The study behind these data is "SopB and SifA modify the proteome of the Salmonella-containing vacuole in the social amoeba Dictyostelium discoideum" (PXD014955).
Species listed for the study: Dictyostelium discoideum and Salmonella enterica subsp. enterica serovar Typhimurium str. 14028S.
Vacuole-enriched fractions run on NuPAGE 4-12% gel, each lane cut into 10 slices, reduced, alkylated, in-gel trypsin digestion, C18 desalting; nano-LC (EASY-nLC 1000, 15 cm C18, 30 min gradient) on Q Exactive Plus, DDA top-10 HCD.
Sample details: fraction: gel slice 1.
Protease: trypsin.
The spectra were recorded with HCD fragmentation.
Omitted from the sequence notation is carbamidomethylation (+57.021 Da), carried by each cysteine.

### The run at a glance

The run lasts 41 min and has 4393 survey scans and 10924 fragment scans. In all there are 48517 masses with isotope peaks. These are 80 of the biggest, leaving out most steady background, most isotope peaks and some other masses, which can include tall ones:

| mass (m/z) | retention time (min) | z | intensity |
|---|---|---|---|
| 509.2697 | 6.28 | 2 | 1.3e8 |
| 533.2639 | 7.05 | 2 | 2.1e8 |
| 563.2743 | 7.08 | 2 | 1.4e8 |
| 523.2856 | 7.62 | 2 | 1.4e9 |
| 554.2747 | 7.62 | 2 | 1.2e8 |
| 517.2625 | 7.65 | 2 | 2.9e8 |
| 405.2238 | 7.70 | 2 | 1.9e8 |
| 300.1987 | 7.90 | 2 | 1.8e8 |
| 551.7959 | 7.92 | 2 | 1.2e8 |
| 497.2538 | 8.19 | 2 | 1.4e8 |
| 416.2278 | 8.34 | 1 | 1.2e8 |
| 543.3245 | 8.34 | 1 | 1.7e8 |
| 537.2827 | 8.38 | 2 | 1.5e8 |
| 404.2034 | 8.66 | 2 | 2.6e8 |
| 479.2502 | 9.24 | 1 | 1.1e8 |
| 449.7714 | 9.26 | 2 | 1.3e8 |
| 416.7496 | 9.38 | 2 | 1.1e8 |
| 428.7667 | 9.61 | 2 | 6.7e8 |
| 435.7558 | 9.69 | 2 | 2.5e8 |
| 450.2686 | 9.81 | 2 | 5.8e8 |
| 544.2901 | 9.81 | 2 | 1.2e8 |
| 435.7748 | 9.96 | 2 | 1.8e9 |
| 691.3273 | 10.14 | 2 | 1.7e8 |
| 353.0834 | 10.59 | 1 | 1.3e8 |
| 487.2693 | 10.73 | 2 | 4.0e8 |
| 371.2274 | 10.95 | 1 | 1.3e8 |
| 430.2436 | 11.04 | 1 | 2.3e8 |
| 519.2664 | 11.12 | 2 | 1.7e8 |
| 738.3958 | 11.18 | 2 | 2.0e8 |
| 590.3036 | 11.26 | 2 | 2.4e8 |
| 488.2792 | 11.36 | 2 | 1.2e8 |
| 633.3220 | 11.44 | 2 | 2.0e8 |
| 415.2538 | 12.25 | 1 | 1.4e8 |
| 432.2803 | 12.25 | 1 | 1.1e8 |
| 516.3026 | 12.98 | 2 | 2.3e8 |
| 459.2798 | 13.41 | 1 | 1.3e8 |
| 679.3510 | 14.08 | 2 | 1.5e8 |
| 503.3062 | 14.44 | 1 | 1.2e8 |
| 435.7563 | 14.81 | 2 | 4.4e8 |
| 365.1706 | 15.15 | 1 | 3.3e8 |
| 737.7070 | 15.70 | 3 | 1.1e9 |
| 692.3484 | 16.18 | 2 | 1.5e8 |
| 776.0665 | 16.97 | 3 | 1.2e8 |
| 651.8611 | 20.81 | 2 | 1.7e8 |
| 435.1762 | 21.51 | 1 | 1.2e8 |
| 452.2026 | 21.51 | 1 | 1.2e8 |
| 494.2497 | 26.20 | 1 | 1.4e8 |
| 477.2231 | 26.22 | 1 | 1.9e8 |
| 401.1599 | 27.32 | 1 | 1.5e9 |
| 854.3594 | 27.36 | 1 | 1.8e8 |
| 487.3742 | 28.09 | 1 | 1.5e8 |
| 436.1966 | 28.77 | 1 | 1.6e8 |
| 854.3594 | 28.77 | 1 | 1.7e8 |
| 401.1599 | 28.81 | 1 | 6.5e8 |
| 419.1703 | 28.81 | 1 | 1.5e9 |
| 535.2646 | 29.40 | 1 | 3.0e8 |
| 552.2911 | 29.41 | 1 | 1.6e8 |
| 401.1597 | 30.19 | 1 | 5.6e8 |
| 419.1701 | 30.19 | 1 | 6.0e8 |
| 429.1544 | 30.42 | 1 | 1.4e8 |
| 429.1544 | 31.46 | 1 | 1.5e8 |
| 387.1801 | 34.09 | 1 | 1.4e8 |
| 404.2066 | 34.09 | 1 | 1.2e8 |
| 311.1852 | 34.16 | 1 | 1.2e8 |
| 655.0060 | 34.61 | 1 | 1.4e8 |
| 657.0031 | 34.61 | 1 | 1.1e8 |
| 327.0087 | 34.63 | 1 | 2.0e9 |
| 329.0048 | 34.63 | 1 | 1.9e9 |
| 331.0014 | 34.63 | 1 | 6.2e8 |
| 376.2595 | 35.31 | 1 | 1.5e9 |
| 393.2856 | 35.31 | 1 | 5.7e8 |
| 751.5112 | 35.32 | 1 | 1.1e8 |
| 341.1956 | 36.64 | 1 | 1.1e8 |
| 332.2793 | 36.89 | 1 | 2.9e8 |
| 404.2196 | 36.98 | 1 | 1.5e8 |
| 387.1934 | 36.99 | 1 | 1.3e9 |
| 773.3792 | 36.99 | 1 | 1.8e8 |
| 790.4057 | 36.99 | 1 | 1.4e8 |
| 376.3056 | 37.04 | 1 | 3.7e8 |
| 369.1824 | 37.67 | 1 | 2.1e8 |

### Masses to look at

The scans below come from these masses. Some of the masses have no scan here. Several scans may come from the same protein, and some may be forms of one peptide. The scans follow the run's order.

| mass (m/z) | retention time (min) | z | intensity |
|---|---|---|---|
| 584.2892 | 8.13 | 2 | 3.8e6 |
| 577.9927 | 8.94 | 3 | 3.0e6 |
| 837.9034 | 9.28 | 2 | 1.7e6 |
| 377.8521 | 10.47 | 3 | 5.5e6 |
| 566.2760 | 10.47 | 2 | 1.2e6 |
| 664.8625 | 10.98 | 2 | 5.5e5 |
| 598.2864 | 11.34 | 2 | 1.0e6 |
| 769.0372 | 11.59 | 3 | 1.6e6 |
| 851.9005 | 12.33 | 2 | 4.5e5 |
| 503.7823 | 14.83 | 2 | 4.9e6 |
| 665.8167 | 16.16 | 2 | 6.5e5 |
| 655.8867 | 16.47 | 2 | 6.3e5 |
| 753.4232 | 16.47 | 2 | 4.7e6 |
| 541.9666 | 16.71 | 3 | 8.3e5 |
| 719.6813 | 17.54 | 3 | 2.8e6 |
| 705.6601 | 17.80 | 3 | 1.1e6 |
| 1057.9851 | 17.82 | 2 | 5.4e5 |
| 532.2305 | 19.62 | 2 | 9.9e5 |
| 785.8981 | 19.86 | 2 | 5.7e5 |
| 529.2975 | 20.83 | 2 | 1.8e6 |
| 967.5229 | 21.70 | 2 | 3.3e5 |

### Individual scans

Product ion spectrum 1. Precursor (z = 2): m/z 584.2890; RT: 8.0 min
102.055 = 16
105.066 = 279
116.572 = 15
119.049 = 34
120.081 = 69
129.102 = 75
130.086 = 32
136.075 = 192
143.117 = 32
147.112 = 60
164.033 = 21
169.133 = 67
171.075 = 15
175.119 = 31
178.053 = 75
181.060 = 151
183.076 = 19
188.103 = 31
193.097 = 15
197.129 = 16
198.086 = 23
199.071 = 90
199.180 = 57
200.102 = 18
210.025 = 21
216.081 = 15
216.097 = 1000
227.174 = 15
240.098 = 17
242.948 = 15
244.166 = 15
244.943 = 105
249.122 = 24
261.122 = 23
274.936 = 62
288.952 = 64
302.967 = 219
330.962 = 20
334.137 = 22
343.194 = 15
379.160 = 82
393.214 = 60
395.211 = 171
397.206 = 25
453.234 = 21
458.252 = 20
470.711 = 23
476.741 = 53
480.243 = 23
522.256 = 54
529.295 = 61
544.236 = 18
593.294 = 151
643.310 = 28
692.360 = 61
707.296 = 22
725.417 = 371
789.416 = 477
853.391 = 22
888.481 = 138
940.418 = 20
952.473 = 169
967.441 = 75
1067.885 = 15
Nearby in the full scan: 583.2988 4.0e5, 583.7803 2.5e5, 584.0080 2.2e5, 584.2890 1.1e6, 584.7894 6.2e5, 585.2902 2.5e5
Interpretation: SQYPVAEM(ox)VK (99%)
Source protein: NAD(P) transhydrogenase, mitochondrial (DDB_G0269046, Q55F30)
Annotation: y_1 +K at 147.112; y_3 +M(ox)V at 393.214; y_4 +E at 522.256; y_5 +A at 593.294; y_6 +V at 692.360; y_7 +P at 789.416; y_7^2 at 395.211; y_8 +Y at 952.473; y_8^2 at 476.741; b_2 +SQ at 216.097; b_3 +Y at 379.160; y_1-18 at 129.102; y_1-17 at 130.086; y_5-64 at 529.295; y_7-64 at 725.417; y_8-64 at 888.481; b_2-18 at 198.086; b_2-17 at 199.071; a_2 at 188.103; internal-PV-28 at 169.133; internal-PV at 197.129; internal-YP at 261.122; internal-PVAE at 397.206; internal-PVAEM(ox)V at 643.310; imm E at 102.055; imm Y at 136.075

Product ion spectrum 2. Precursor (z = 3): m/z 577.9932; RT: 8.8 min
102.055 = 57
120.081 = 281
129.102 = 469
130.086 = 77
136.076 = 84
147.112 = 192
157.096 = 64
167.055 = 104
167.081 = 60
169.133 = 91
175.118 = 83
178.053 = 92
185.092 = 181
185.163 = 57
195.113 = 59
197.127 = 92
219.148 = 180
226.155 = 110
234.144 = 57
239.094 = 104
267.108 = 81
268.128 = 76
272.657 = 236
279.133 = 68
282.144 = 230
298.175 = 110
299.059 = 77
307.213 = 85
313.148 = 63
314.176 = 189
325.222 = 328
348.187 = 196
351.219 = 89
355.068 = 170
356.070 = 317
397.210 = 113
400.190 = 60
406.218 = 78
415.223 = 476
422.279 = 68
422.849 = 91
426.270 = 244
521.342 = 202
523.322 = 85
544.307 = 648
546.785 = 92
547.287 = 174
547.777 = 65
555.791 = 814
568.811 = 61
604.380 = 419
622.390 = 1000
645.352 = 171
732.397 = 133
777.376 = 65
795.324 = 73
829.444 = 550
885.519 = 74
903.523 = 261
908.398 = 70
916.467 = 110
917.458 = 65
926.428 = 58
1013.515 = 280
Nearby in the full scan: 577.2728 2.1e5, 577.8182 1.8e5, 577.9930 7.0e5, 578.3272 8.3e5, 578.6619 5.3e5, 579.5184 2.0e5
Interpretation: KPVPVTPPSPSTPVSNK (99%)
Source protein: NAD(P) transhydrogenase, mitochondrial (DDB_G0269046, Q55F30)
Annotation: y_1 +K at 147.112; y_3 +SN at 348.187; y_5 +PV at 544.307; y_5^2 at 272.657; y_6 +T at 645.352; y_7 +S at 732.397; y_8 +P at 829.444; y_8^2 at 415.223; y_9 +S at 916.467; y_10 +P at 1013.515; y_11^2 +P at 555.791; b_2 +KP at 226.155; b_3 +V at 325.222; b_4 +P at 422.279; b_5 +V at 521.342; b_6 +T at 622.390; b_9 +PPS at 903.523; y_1-18 at 129.102; y_1-17 at 130.086; y_6-18^2 at 314.176; y_8-18^2 at 406.218; y_11-18^2 at 546.785; y_11-17^2 at 547.287; b_3-18 at 307.213; b_6-18 at 604.380; b_7-18^2 at 351.219; b_9-18 at 885.519; internal-PS-28 at 157.096; internal-PS-18 at 167.081; internal-PV-28 at 169.133; internal-PS at 185.092; internal-PP at 195.113; internal-PV at 197.127; internal-PPS at 282.144; internal-PVT at 298.175

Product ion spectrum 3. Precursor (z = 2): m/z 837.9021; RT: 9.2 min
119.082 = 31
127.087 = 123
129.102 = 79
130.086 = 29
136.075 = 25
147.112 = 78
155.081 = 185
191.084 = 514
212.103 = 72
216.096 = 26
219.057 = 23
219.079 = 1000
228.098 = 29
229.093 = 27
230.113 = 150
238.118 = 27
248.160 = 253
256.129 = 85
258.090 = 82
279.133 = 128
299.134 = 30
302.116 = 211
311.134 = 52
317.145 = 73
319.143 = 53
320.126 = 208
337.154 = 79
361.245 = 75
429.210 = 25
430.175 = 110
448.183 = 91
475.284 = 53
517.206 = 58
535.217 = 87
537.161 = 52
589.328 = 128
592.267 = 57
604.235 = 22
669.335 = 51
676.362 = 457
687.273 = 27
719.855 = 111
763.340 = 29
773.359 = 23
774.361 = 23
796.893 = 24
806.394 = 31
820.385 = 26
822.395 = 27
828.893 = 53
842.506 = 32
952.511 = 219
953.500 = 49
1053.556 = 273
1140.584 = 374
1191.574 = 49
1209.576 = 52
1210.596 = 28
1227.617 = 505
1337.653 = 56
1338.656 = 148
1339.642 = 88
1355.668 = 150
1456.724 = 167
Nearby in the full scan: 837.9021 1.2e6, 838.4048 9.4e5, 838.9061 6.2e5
Interpretation: M(ox)ATQSSTLYSNNITK (99%)
Source protein: NAD(P) transhydrogenase, mitochondrial (DDB_G0269046, Q55F30)
Annotation: y_1 +K at 147.112; y_2 +T at 248.160; y_3 +I at 361.245; y_4 +N at 475.284; y_5 +N at 589.328; y_6 +S at 676.362; y_8 +LY at 952.511; y_9 +T at 1053.556; y_10 +S at 1140.584; y_11 +S at 1227.617; y_12 +Q at 1355.668; y_13 +T at 1456.724; b_2 +M(ox)A at 219.079; b_3 +T at 320.126; b_4 +Q at 448.183; b_5 +S at 535.217; y_1-18 at 129.102; y_1-17 at 130.086; y_7-17 at 822.395; y_11-17 at 1210.596; y_12-18 at 1337.653; y_12-17 at 1338.656; y_12-18^2 at 669.335; y_13-18^2 at 719.855; b_2-64 at 155.081; b_3-64 at 256.129; b_3-18 at 302.116; b_4-18 at 430.175; b_5-18 at 517.206; b_6-18 at 604.235; a_2 at 191.084; precursor-18^2 at 828.893; internal-TQ-18 at 212.103; internal-QS at 216.096; internal-NN at 229.093; internal-TQ at 230.113; internal-TQS-18 at 299.134; internal-TQS at 317.145; internal-SNNI at 429.210; imm Y at 136.075

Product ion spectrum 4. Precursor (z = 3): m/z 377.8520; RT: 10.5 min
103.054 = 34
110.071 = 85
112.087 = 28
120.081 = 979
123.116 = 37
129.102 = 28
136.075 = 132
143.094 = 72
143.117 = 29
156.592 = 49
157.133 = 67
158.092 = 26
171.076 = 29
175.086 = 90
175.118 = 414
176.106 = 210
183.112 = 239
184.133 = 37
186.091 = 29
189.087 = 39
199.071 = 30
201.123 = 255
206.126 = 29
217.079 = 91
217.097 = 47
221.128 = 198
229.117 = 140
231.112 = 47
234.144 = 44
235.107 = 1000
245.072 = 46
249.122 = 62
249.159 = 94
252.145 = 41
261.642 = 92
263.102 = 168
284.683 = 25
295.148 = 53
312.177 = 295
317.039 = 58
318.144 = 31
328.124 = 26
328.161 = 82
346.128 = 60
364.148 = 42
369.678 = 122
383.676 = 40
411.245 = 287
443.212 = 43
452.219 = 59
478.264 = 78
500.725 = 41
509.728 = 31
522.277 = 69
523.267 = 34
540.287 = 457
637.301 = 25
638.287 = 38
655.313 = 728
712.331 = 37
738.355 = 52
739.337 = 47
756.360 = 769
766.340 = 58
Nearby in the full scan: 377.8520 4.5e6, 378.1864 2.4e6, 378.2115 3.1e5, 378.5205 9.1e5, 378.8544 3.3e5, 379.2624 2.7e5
Interpretation: LDFTDEVHR (99%)
Source protein: NAD(P) transhydrogenase, mitochondrial (DDB_G0269046, Q55F30)
Annotation: y_1 +R at 175.118; y_2 +H at 312.177; y_2^2 at 156.592; y_3 +V at 411.245; y_3^2 at 206.126; y_4 +E at 540.287; y_5 +D at 655.313; y_5^2 at 328.161; y_6 +T at 756.360; y_7^2 +F at 452.219; y_8^2 +D at 509.728; b_2 +LD at 229.117; y_1-17 at 158.092; y_2-17 at 295.148; y_4-18 at 522.277; y_4-18^2 at 261.642; y_5-18 at 637.301; y_5-17 at 638.287; y_6-18 at 738.355; y_6-17 at 739.337; y_6-18^2 at 369.678; y_7-18^2 at 443.212; y_8-18^2 at 500.725; a_2 at 201.123; internal-TD-28 at 189.087; internal-TD-18 at 199.071; internal-TD at 217.079; internal-FT-28 at 221.128; internal-FT-18 at 231.112; internal-DF-28 at 235.107; internal-FT at 249.122; internal-DF at 263.102; internal-DFT at 364.148; imm H at 110.071; imm R-17 at 112.087; imm F at 120.081

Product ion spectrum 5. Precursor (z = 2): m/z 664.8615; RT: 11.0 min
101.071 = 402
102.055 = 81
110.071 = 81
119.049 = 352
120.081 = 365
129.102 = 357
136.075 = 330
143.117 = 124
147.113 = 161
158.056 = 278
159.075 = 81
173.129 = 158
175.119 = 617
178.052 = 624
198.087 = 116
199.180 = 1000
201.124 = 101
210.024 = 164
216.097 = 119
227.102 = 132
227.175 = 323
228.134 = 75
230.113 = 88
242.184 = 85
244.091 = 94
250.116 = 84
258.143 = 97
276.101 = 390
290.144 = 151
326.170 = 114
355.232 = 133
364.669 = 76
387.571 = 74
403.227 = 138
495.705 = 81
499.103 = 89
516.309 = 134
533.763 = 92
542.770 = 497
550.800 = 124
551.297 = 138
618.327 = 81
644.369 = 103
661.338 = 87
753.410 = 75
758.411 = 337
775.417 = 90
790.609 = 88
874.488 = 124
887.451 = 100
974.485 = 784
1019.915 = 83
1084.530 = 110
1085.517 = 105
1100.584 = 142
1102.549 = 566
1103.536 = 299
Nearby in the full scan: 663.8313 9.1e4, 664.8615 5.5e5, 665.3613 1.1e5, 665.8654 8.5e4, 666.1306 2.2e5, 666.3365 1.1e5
Interpretation: LIQSENQLIDR (99%)
Source protein: Kinesin-related protein 1 (kif1, Q9NGQ2)
Annotation: y_1 +R at 175.119; y_2 +D at 290.144; y_3 +I at 403.227; y_4 +L at 516.309; y_5 +Q at 644.369; y_6 +N at 758.411; y_7 +E at 887.451; y_8 +S at 974.485; y_9 +Q at 1102.549; b_2 +LI at 227.175; b_3 +Q at 355.232; y_9-18 at 1084.530; y_9-17 at 1085.517; y_9-18^2 at 542.770; a_2 at 199.180; internal-QS-18 at 198.087; internal-QS at 216.097; internal-EN at 244.091; imm Q at 101.071; imm E at 102.055

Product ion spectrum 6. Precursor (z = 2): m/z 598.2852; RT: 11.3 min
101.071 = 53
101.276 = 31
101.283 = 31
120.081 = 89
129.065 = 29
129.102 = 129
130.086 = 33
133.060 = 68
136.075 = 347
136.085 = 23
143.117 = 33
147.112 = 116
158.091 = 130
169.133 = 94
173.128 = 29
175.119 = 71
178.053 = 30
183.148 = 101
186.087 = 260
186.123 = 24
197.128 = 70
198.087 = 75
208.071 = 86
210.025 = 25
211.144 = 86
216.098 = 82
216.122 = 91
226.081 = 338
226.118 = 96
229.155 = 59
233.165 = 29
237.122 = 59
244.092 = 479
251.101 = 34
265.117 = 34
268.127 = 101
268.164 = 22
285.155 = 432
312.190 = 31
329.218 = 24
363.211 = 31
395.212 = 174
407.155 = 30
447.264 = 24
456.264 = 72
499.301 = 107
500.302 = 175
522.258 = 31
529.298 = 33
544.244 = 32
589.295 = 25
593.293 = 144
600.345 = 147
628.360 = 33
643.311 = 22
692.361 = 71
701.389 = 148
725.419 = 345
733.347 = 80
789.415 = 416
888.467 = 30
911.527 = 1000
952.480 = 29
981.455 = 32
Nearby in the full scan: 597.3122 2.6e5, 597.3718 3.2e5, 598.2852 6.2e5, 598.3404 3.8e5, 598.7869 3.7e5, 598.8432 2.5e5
Relative to scan 1, this peptide measures about 27.99 Da heavier. Recurring here: scan 1's y_1, y_4, y_5, y_6, y_7, y_7^2 and y_8. Shifted by that mass: scan 1's b_2 to 244.092, b_3 to 407.155.
Interpretation: (fo)-SQYPVAEM(ox)VK (80%) or S(fo)QYPVAEM(ox)VK (10%)
Same sequence; the site is what is uncertain.
Source protein: NAD(P) transhydrogenase, mitochondrial (DDB_G0269046, Q55F30)
Annotation, assuming the first: y_1 +K at 147.112; y_4 +EM(ox)V at 522.258; y_5 +A at 593.293; y_6 +V at 692.361; y_7 +P at 789.415; y_7^2 at 395.212; y_8 +Y at 952.480; b_2 +(fo)-SQ at 244.092; b_3 +Y at 407.155; y_1-18 at 129.102; y_1-17 at 130.086; y_2-17 at 229.155; y_3-64 at 329.218; y_5-64 at 529.298; y_7-64 at 725.419; y_7-64^2 at 363.211; b_2-18 at 226.081; a_2 at 216.098; internal-PVA at 268.164; internal-PVAEM(ox) at 544.244; internal-PVAEM(ox)V at 643.311; imm Q at 101.071; imm Y at 136.075

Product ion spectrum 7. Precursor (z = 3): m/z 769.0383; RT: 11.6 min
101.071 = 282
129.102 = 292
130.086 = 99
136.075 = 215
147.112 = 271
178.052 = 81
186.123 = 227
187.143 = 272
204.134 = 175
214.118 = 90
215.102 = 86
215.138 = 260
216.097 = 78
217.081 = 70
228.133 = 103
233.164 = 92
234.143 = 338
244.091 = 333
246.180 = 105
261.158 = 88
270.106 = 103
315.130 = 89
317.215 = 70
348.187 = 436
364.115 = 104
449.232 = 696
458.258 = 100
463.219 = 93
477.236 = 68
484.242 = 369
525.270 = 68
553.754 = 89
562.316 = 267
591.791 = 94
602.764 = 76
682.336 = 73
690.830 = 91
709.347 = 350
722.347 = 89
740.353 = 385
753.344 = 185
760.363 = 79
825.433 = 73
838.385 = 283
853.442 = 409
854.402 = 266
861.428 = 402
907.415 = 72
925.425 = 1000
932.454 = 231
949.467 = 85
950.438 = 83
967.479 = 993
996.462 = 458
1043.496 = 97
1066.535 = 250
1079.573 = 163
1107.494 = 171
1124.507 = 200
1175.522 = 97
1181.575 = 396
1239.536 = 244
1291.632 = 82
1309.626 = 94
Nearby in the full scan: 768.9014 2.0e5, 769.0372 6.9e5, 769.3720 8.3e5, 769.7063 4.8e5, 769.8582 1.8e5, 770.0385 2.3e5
Interpretation: ITGTHTEINVDQASEM(ox)ITNSK (99%)
Source protein: NAD(P) transhydrogenase, mitochondrial (DDB_G0269046, Q55F30)
Annotation: y_1 +K at 147.112; y_2 +S at 234.143; y_3 +N at 348.187; y_4 +T at 449.232; y_5 +I at 562.316; y_6 +M(ox) at 709.347; y_7 +E at 838.385; y_8 +S at 925.425; y_8^2 at 463.219; y_9 +A at 996.462; y_10 +Q at 1124.507; y_11 +D at 1239.536; b_2 +IT at 215.138; b_7 at 740.353; b_8 +I at 853.442; b_9 +N at 967.479; b_9^2 at 484.242; b_10 +V at 1066.535; b_11 +D at 1181.575; b_12 +Q at 1309.626; b_13^2 +A at 690.830; y_1-18 at 129.102; y_1-17 at 130.086; y_8-64 at 861.428; y_8-18 at 907.415; y_10-17 at 1107.494; y_10-18^2 at 553.754; b_7-18 at 722.347; b_9-18 at 949.467; b_10-17^2 at 525.270; b_12-18 at 1291.632; a_2 at 187.143; internal-NV-28 at 186.123; internal-NV at 214.118; internal-VD at 215.102; internal-TN at 216.097; internal-SE at 217.081; internal-IN at 228.133; internal-DQ at 244.091; internal-DQA at 315.130; internal-SEM(ox) at 364.115; imm Q at 101.071

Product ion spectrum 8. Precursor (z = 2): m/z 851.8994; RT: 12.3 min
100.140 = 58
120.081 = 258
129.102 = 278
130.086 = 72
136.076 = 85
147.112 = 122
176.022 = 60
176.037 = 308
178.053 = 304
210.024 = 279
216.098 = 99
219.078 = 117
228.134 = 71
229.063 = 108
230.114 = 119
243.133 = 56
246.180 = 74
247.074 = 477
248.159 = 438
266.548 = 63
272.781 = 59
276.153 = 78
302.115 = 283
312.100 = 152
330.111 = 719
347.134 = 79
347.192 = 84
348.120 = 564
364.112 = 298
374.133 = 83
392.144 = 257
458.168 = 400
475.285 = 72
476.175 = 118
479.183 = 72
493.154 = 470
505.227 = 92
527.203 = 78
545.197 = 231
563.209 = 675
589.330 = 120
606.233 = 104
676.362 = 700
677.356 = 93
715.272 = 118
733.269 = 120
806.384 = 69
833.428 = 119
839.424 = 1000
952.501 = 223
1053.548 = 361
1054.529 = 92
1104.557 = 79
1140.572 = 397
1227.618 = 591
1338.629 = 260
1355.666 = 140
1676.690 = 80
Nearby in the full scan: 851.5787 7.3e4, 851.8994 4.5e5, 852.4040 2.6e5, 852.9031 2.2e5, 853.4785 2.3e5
Against scan 3, this peptide measures about 27.99 Da heavier. The peaks in common include scan 3's y_4, y_5, y_6, y_8, y_9, y_10, y_11 and y_12. Shifted by that mass: scan 3's b_2 to 247.074, b_3 to 348.120, b_4 to 476.175, b_5 to 563.209.
Interpretation: (fo)-M(ox)ATQSSTLYSNNITK (90%)
Source protein: NAD(P) transhydrogenase, mitochondrial (DDB_G0269046, Q55F30)
Annotation: y_1 +K at 147.112; y_2 +T at 248.159; y_4 +NI at 475.285; y_5 +N at 589.330; y_6 +S at 676.362; y_7 +Y at 839.424; y_8 +L at 952.501; y_9 +T at 1053.548; y_10 +S at 1140.572; y_11 +S at 1227.618; y_12 +Q at 1355.666; b_1 +(fo)-M(ox) at 176.037; b_2 +A at 247.074; b_3 +T at 348.120; b_4 +Q at 476.175; b_5 +S at 563.209; y_1-18 at 129.102; y_1-17 at 130.086; y_12-17 at 1338.629; b_2-18 at 229.063; b_3-18 at 330.111; b_4-18 at 458.168; b_5-18 at 545.197; b_7-18 at 733.269; a_2 at 219.078; internal-QS at 216.098; internal-NI at 228.134; internal-TQ at 230.114; internal-YSNN at 479.183; imm Y at 136.076

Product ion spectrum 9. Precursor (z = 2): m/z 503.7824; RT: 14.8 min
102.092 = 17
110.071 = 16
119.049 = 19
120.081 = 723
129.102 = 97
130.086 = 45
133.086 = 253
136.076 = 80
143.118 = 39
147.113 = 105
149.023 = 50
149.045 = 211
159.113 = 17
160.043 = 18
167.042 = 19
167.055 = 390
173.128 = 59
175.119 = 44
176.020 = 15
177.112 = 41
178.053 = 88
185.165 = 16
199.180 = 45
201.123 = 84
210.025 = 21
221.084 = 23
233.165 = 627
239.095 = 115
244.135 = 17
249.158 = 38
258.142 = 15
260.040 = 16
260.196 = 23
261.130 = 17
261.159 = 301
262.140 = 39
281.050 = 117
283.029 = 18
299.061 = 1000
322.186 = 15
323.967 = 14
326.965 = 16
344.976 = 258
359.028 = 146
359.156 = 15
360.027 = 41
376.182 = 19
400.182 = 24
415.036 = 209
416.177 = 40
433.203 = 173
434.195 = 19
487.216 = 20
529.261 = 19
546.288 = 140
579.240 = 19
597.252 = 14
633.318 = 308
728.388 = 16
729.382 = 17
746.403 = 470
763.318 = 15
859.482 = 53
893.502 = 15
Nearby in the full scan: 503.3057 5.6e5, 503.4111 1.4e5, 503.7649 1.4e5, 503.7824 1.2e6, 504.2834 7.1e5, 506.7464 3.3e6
Interpretation: FLLSLGNDK (99%)
Source protein: NAD(P) transhydrogenase, mitochondrial (DDB_G0269046, Q55F30)
Annotation: y_1 +K at 147.113; y_2 +D at 262.140; y_3 +N at 376.182; y_4 +G at 433.203; y_5 +L at 546.288; y_6 +S at 633.318; y_7 +L at 746.403; y_8 +L at 859.482; b_2 +FL at 261.159; y_1-18 at 129.102; y_1-17 at 130.086; y_3-17 at 359.156; y_4-17 at 416.177; y_5-17 at 529.261; y_7-17 at 729.382; a_2 at 233.165; internal-LS-28 at 173.128; internal-LS at 201.123; internal-SLG at 258.142; internal-LGND at 400.182; imm F at 120.081

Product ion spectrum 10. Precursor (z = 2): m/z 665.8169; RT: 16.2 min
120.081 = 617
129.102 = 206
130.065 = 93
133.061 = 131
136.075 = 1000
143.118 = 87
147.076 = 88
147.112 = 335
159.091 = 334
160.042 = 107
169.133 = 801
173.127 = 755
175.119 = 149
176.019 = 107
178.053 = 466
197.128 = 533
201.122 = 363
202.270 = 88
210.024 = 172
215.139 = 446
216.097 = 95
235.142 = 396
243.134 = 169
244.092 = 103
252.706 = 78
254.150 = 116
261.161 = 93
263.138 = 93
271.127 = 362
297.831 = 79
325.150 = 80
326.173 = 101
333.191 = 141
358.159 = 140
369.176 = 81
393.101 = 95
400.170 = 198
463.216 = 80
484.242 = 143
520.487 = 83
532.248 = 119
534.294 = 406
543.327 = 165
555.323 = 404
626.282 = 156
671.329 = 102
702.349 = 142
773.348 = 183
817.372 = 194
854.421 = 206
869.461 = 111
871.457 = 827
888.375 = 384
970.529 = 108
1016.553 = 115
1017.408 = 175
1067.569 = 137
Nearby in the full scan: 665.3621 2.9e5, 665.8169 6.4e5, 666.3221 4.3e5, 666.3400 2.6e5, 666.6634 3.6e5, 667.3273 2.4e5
Interpretation: SILEDFYSNSR (99%)
Source protein: DOCK family protein (zizA, Q86I66)
Annotation: y_1 +R at 175.119; y_4 +SNS at 463.216; y_5 +Y at 626.282; y_6 +F at 773.348; y_7 +D at 888.375; y_8 +E at 1017.408; b_2 +SI at 201.122; a_2 at 173.127; internal-LED at 358.159; imm F at 120.081; imm Y at 136.075

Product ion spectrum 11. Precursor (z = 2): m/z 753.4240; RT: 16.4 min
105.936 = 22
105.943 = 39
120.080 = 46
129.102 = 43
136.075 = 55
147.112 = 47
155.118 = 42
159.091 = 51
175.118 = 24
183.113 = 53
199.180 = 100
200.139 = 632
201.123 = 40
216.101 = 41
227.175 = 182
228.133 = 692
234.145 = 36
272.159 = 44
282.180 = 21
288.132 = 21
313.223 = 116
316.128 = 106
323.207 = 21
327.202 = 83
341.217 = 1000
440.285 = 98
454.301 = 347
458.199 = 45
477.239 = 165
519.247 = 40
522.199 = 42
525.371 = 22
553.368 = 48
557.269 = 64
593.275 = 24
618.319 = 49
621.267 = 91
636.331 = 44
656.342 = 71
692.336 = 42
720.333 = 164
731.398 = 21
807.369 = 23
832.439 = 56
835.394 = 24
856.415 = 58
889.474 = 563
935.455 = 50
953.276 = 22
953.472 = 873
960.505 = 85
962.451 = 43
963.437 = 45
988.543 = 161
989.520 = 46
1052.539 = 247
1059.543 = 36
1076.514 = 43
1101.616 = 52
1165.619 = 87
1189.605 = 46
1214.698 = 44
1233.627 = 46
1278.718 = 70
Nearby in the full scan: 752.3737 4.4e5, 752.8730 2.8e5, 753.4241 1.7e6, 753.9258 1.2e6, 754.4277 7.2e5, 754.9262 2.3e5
Interpretation: NILIVPGYGM(ox)VVSK (99%)
Source protein: NAD(P) transhydrogenase, mitochondrial (DDB_G0269046, Q55F30)
Annotation: y_1 +K at 147.112; y_2 +S at 234.145; y_6 at 636.331; y_8 +GY at 856.415; y_9 +P at 953.472; y_9^2 at 477.239; y_10 +V at 1052.539; y_11 +I at 1165.619; y_12 +L at 1278.718; b_2 +NI at 228.133; b_3 +L at 341.217; b_4 +I at 454.301; b_5 +V at 553.368; y_1-18 at 129.102; y_6-18 at 618.319; y_9-64 at 889.474; y_9-18 at 935.455; y_10-64 at 988.543; b_3-18 at 323.207; a_2 at 200.139; a_3 at 313.223; a_5 at 525.371; internal-IL-28 at 199.180; internal-IL at 227.175; internal-PGYGM(ox) at 522.199; internal-PGYGM(ox)V at 621.267; imm Y at 136.075

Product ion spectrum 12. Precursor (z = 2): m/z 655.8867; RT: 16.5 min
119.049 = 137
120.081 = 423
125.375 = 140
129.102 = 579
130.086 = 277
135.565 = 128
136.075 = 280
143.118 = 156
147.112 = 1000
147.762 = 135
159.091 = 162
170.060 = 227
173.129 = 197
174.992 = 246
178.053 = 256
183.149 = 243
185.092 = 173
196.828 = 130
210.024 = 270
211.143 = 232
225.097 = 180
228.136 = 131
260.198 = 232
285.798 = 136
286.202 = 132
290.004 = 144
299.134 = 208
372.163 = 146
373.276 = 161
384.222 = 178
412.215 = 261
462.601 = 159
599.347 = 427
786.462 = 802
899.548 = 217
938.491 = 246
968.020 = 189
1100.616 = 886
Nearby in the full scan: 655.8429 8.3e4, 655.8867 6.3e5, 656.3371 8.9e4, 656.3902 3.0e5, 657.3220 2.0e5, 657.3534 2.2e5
Interpretation: IPSNIGIENIIK (99%)
Source protein: DOCK family protein (zizA, Q86I66)
Annotation: y_1 +K at 147.112; y_2 +I at 260.198; y_3 +I at 373.276; y_7 at 786.462; y_8 +I at 899.548; y_10 +SN at 1100.616; y_11^2 +P at 599.347; b_2 +IP at 211.143; b_4 +SN at 412.215; b_9 at 938.491; y_1-18 at 129.102; y_1-17 at 130.086; a_2 at 183.149; a_4 at 384.222; internal-PS at 185.092; internal-PSN at 299.134

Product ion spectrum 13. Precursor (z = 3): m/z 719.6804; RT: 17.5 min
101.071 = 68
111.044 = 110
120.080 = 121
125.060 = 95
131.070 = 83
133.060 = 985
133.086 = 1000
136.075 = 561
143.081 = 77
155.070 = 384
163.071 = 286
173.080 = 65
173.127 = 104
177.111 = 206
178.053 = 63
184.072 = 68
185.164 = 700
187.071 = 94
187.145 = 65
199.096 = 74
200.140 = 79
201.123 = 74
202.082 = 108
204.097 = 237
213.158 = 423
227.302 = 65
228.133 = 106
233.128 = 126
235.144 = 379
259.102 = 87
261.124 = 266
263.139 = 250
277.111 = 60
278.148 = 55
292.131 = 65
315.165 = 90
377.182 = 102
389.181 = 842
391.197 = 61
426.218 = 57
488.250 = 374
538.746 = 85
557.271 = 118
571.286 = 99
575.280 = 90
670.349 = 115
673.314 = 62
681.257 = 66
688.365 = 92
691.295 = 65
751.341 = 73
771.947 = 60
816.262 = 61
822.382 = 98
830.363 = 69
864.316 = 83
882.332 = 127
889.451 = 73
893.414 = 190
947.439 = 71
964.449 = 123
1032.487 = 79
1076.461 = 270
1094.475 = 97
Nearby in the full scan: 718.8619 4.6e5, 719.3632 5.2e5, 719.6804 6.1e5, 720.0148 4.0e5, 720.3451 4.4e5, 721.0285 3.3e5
Interpretation: unknown

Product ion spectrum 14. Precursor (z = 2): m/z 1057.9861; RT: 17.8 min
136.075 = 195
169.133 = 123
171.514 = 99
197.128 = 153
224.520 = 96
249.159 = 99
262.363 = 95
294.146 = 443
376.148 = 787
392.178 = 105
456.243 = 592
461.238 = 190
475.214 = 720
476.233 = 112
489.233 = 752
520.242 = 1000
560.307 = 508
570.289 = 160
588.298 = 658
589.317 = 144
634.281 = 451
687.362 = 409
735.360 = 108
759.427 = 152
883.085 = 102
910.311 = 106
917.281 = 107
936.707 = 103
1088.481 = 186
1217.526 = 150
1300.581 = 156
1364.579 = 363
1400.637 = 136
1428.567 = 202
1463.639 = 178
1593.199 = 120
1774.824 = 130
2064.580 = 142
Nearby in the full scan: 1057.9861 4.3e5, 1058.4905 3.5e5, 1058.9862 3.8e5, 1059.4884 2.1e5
Interpretation: VPYDIVFEM(ox)EEINPEM(ox)K (90%)
Source protein: NAD(P) transhydrogenase, mitochondrial (DDB_G0269046, Q55F30)
Annotation: y_2 +M(ox)K at 294.146; y_4 +PE at 520.242; y_5 +N at 634.281; b_2 +VP at 197.128; b_4 +YD at 475.214; b_5 +I at 588.298; b_6 +V at 687.362; y_4-64 at 456.243; y_9-64 at 1088.481; y_10-64 at 1217.526; b_5-18 at 570.289; a_2 at 169.133; a_5 at 560.307; internal-PYD at 376.148; internal-YDI at 392.178; internal-PYDI at 489.233; imm Y at 136.075

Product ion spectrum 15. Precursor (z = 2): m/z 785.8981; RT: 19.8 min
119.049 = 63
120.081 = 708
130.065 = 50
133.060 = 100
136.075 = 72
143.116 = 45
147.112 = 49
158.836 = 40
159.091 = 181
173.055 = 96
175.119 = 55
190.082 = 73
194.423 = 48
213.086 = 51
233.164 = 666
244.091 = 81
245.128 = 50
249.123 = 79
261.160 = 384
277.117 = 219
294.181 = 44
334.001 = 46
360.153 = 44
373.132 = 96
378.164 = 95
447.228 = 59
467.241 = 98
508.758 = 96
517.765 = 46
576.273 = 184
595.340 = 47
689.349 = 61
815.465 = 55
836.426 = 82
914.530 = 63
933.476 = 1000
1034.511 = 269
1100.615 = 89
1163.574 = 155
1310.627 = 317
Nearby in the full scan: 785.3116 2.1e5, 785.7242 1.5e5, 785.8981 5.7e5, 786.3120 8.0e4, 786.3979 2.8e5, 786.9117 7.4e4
Interpretation: FIFETPFIESGAGR (99%)
Source protein: DOCK family protein (zizA, Q86I66)
Annotation: y_1 +R at 175.119; y_5 at 447.228; y_6 +E at 576.273; y_7 +I at 689.349; y_8 +F at 836.426; y_9 +P at 933.476; y_9^2 at 467.241; y_10 +T at 1034.511; y_10^2 at 517.765; y_11 +E at 1163.574; y_12 +F at 1310.627; b_2 +FI at 261.160; y_10-18^2 at 508.758; a_2 at 233.164; internal-PF at 245.128; internal-FE-28 at 249.123; internal-FE at 277.117; internal-FET-18 at 360.153; internal-FET at 378.164; imm F at 120.081

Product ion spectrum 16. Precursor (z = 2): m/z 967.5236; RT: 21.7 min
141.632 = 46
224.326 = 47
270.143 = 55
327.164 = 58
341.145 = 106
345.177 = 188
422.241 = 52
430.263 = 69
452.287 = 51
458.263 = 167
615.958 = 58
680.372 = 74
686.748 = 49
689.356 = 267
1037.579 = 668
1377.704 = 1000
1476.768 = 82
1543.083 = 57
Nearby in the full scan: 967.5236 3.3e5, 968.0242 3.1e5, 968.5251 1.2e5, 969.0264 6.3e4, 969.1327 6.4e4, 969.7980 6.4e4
Interpretation: SSLGIVPQDPFIFSGTIR (90%)
Source protein: ABC transporter C family member 13 (abcC13, Q54V86) (or a close relative)
Annotation: y_6 at 680.372; y_9 +PFI at 1037.579; y_12 +PQD at 1377.704; y_12^2 at 689.356; y_13 +V at 1476.768; b_4 at 345.177; b_5 +I at 458.263; b_3-18 at 270.143; b_4-18 at 327.164; a_5 at 430.263; internal-PQD at 341.145

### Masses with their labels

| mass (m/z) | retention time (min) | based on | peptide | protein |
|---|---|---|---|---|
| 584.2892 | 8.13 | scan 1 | SQYPVAEM(ox)VK | NAD(P) transhydrogenase, mitochondrial (Q55F30) |
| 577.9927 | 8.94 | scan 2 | KPVPVTPPSPSTPVSNK | NAD(P) transhydrogenase, mitochondrial (Q55F30) |
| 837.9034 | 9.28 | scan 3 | M(ox)ATQSSTLYSNNITK | NAD(P) transhydrogenase, mitochondrial (Q55F30) |
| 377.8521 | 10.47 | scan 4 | LDFTDEVHR | NAD(P) transhydrogenase, mitochondrial (Q55F30) |
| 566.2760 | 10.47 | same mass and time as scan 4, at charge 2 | LDFTDEVHR | NAD(P) transhydrogenase, mitochondrial (Q55F30) |
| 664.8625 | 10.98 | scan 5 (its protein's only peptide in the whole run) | LIQSENQLIDR | kif1 (rests on one peptide) |
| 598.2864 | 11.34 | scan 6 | (fo)-SQYPVAEM(ox)VK (site uncertain) | NAD(P) transhydrogenase, mitochondrial (Q55F30) |
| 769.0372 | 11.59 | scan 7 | ITGTHTEINVDQASEM(ox)ITNSK | NAD(P) transhydrogenase, mitochondrial (Q55F30) |
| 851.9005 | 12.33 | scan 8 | (fo)-M(ox)ATQSSTLYSNNITK | NAD(P) transhydrogenase, mitochondrial (Q55F30) |
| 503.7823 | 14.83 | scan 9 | FLLSLGNDK | NAD(P) transhydrogenase, mitochondrial (Q55F30) |
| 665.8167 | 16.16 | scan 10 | SILEDFYSNSR | zizA |
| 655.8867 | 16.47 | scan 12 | IPSNIGIENIIK | zizA |
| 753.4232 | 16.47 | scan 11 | NILIVPGYGM(ox)VVSK | NAD(P) transhydrogenase, mitochondrial (Q55F30) |
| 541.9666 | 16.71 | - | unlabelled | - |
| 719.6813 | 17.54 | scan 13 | unlabelled | - |
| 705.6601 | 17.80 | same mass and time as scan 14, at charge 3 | VPYDIVFEM(ox)EEINPEM(ox)K | NAD(P) transhydrogenase, mitochondrial (Q55F30) |
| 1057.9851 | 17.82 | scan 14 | VPYDIVFEM(ox)EEINPEM(ox)K | NAD(P) transhydrogenase, mitochondrial (Q55F30) |
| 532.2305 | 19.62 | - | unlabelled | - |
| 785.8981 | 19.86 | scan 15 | FIFETPFIESGAGR | zizA |
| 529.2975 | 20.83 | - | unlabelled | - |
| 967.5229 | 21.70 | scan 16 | SSLGIVPQDPFIFSGTIR | abcC13 (or a close relative) |

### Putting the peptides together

- Scans 1, 2, 3, 4, 6, 7, 8, 9, 11 and 14: 8 peptides of NAD(P) transhydrogenase, mitochondrial (DDB_G0269046, Q55F30). These scans cover residues 456-479, 484-492, 509-525, 979-1023 and 1056-1072 of its 1163 residues.
- Scans 10, 12 and 15: 3 peptides of DOCK family protein (zizA, Q86I66). These scans cover residues 644-655, 1346-1356 and 1990-2003 of its 2284 residues.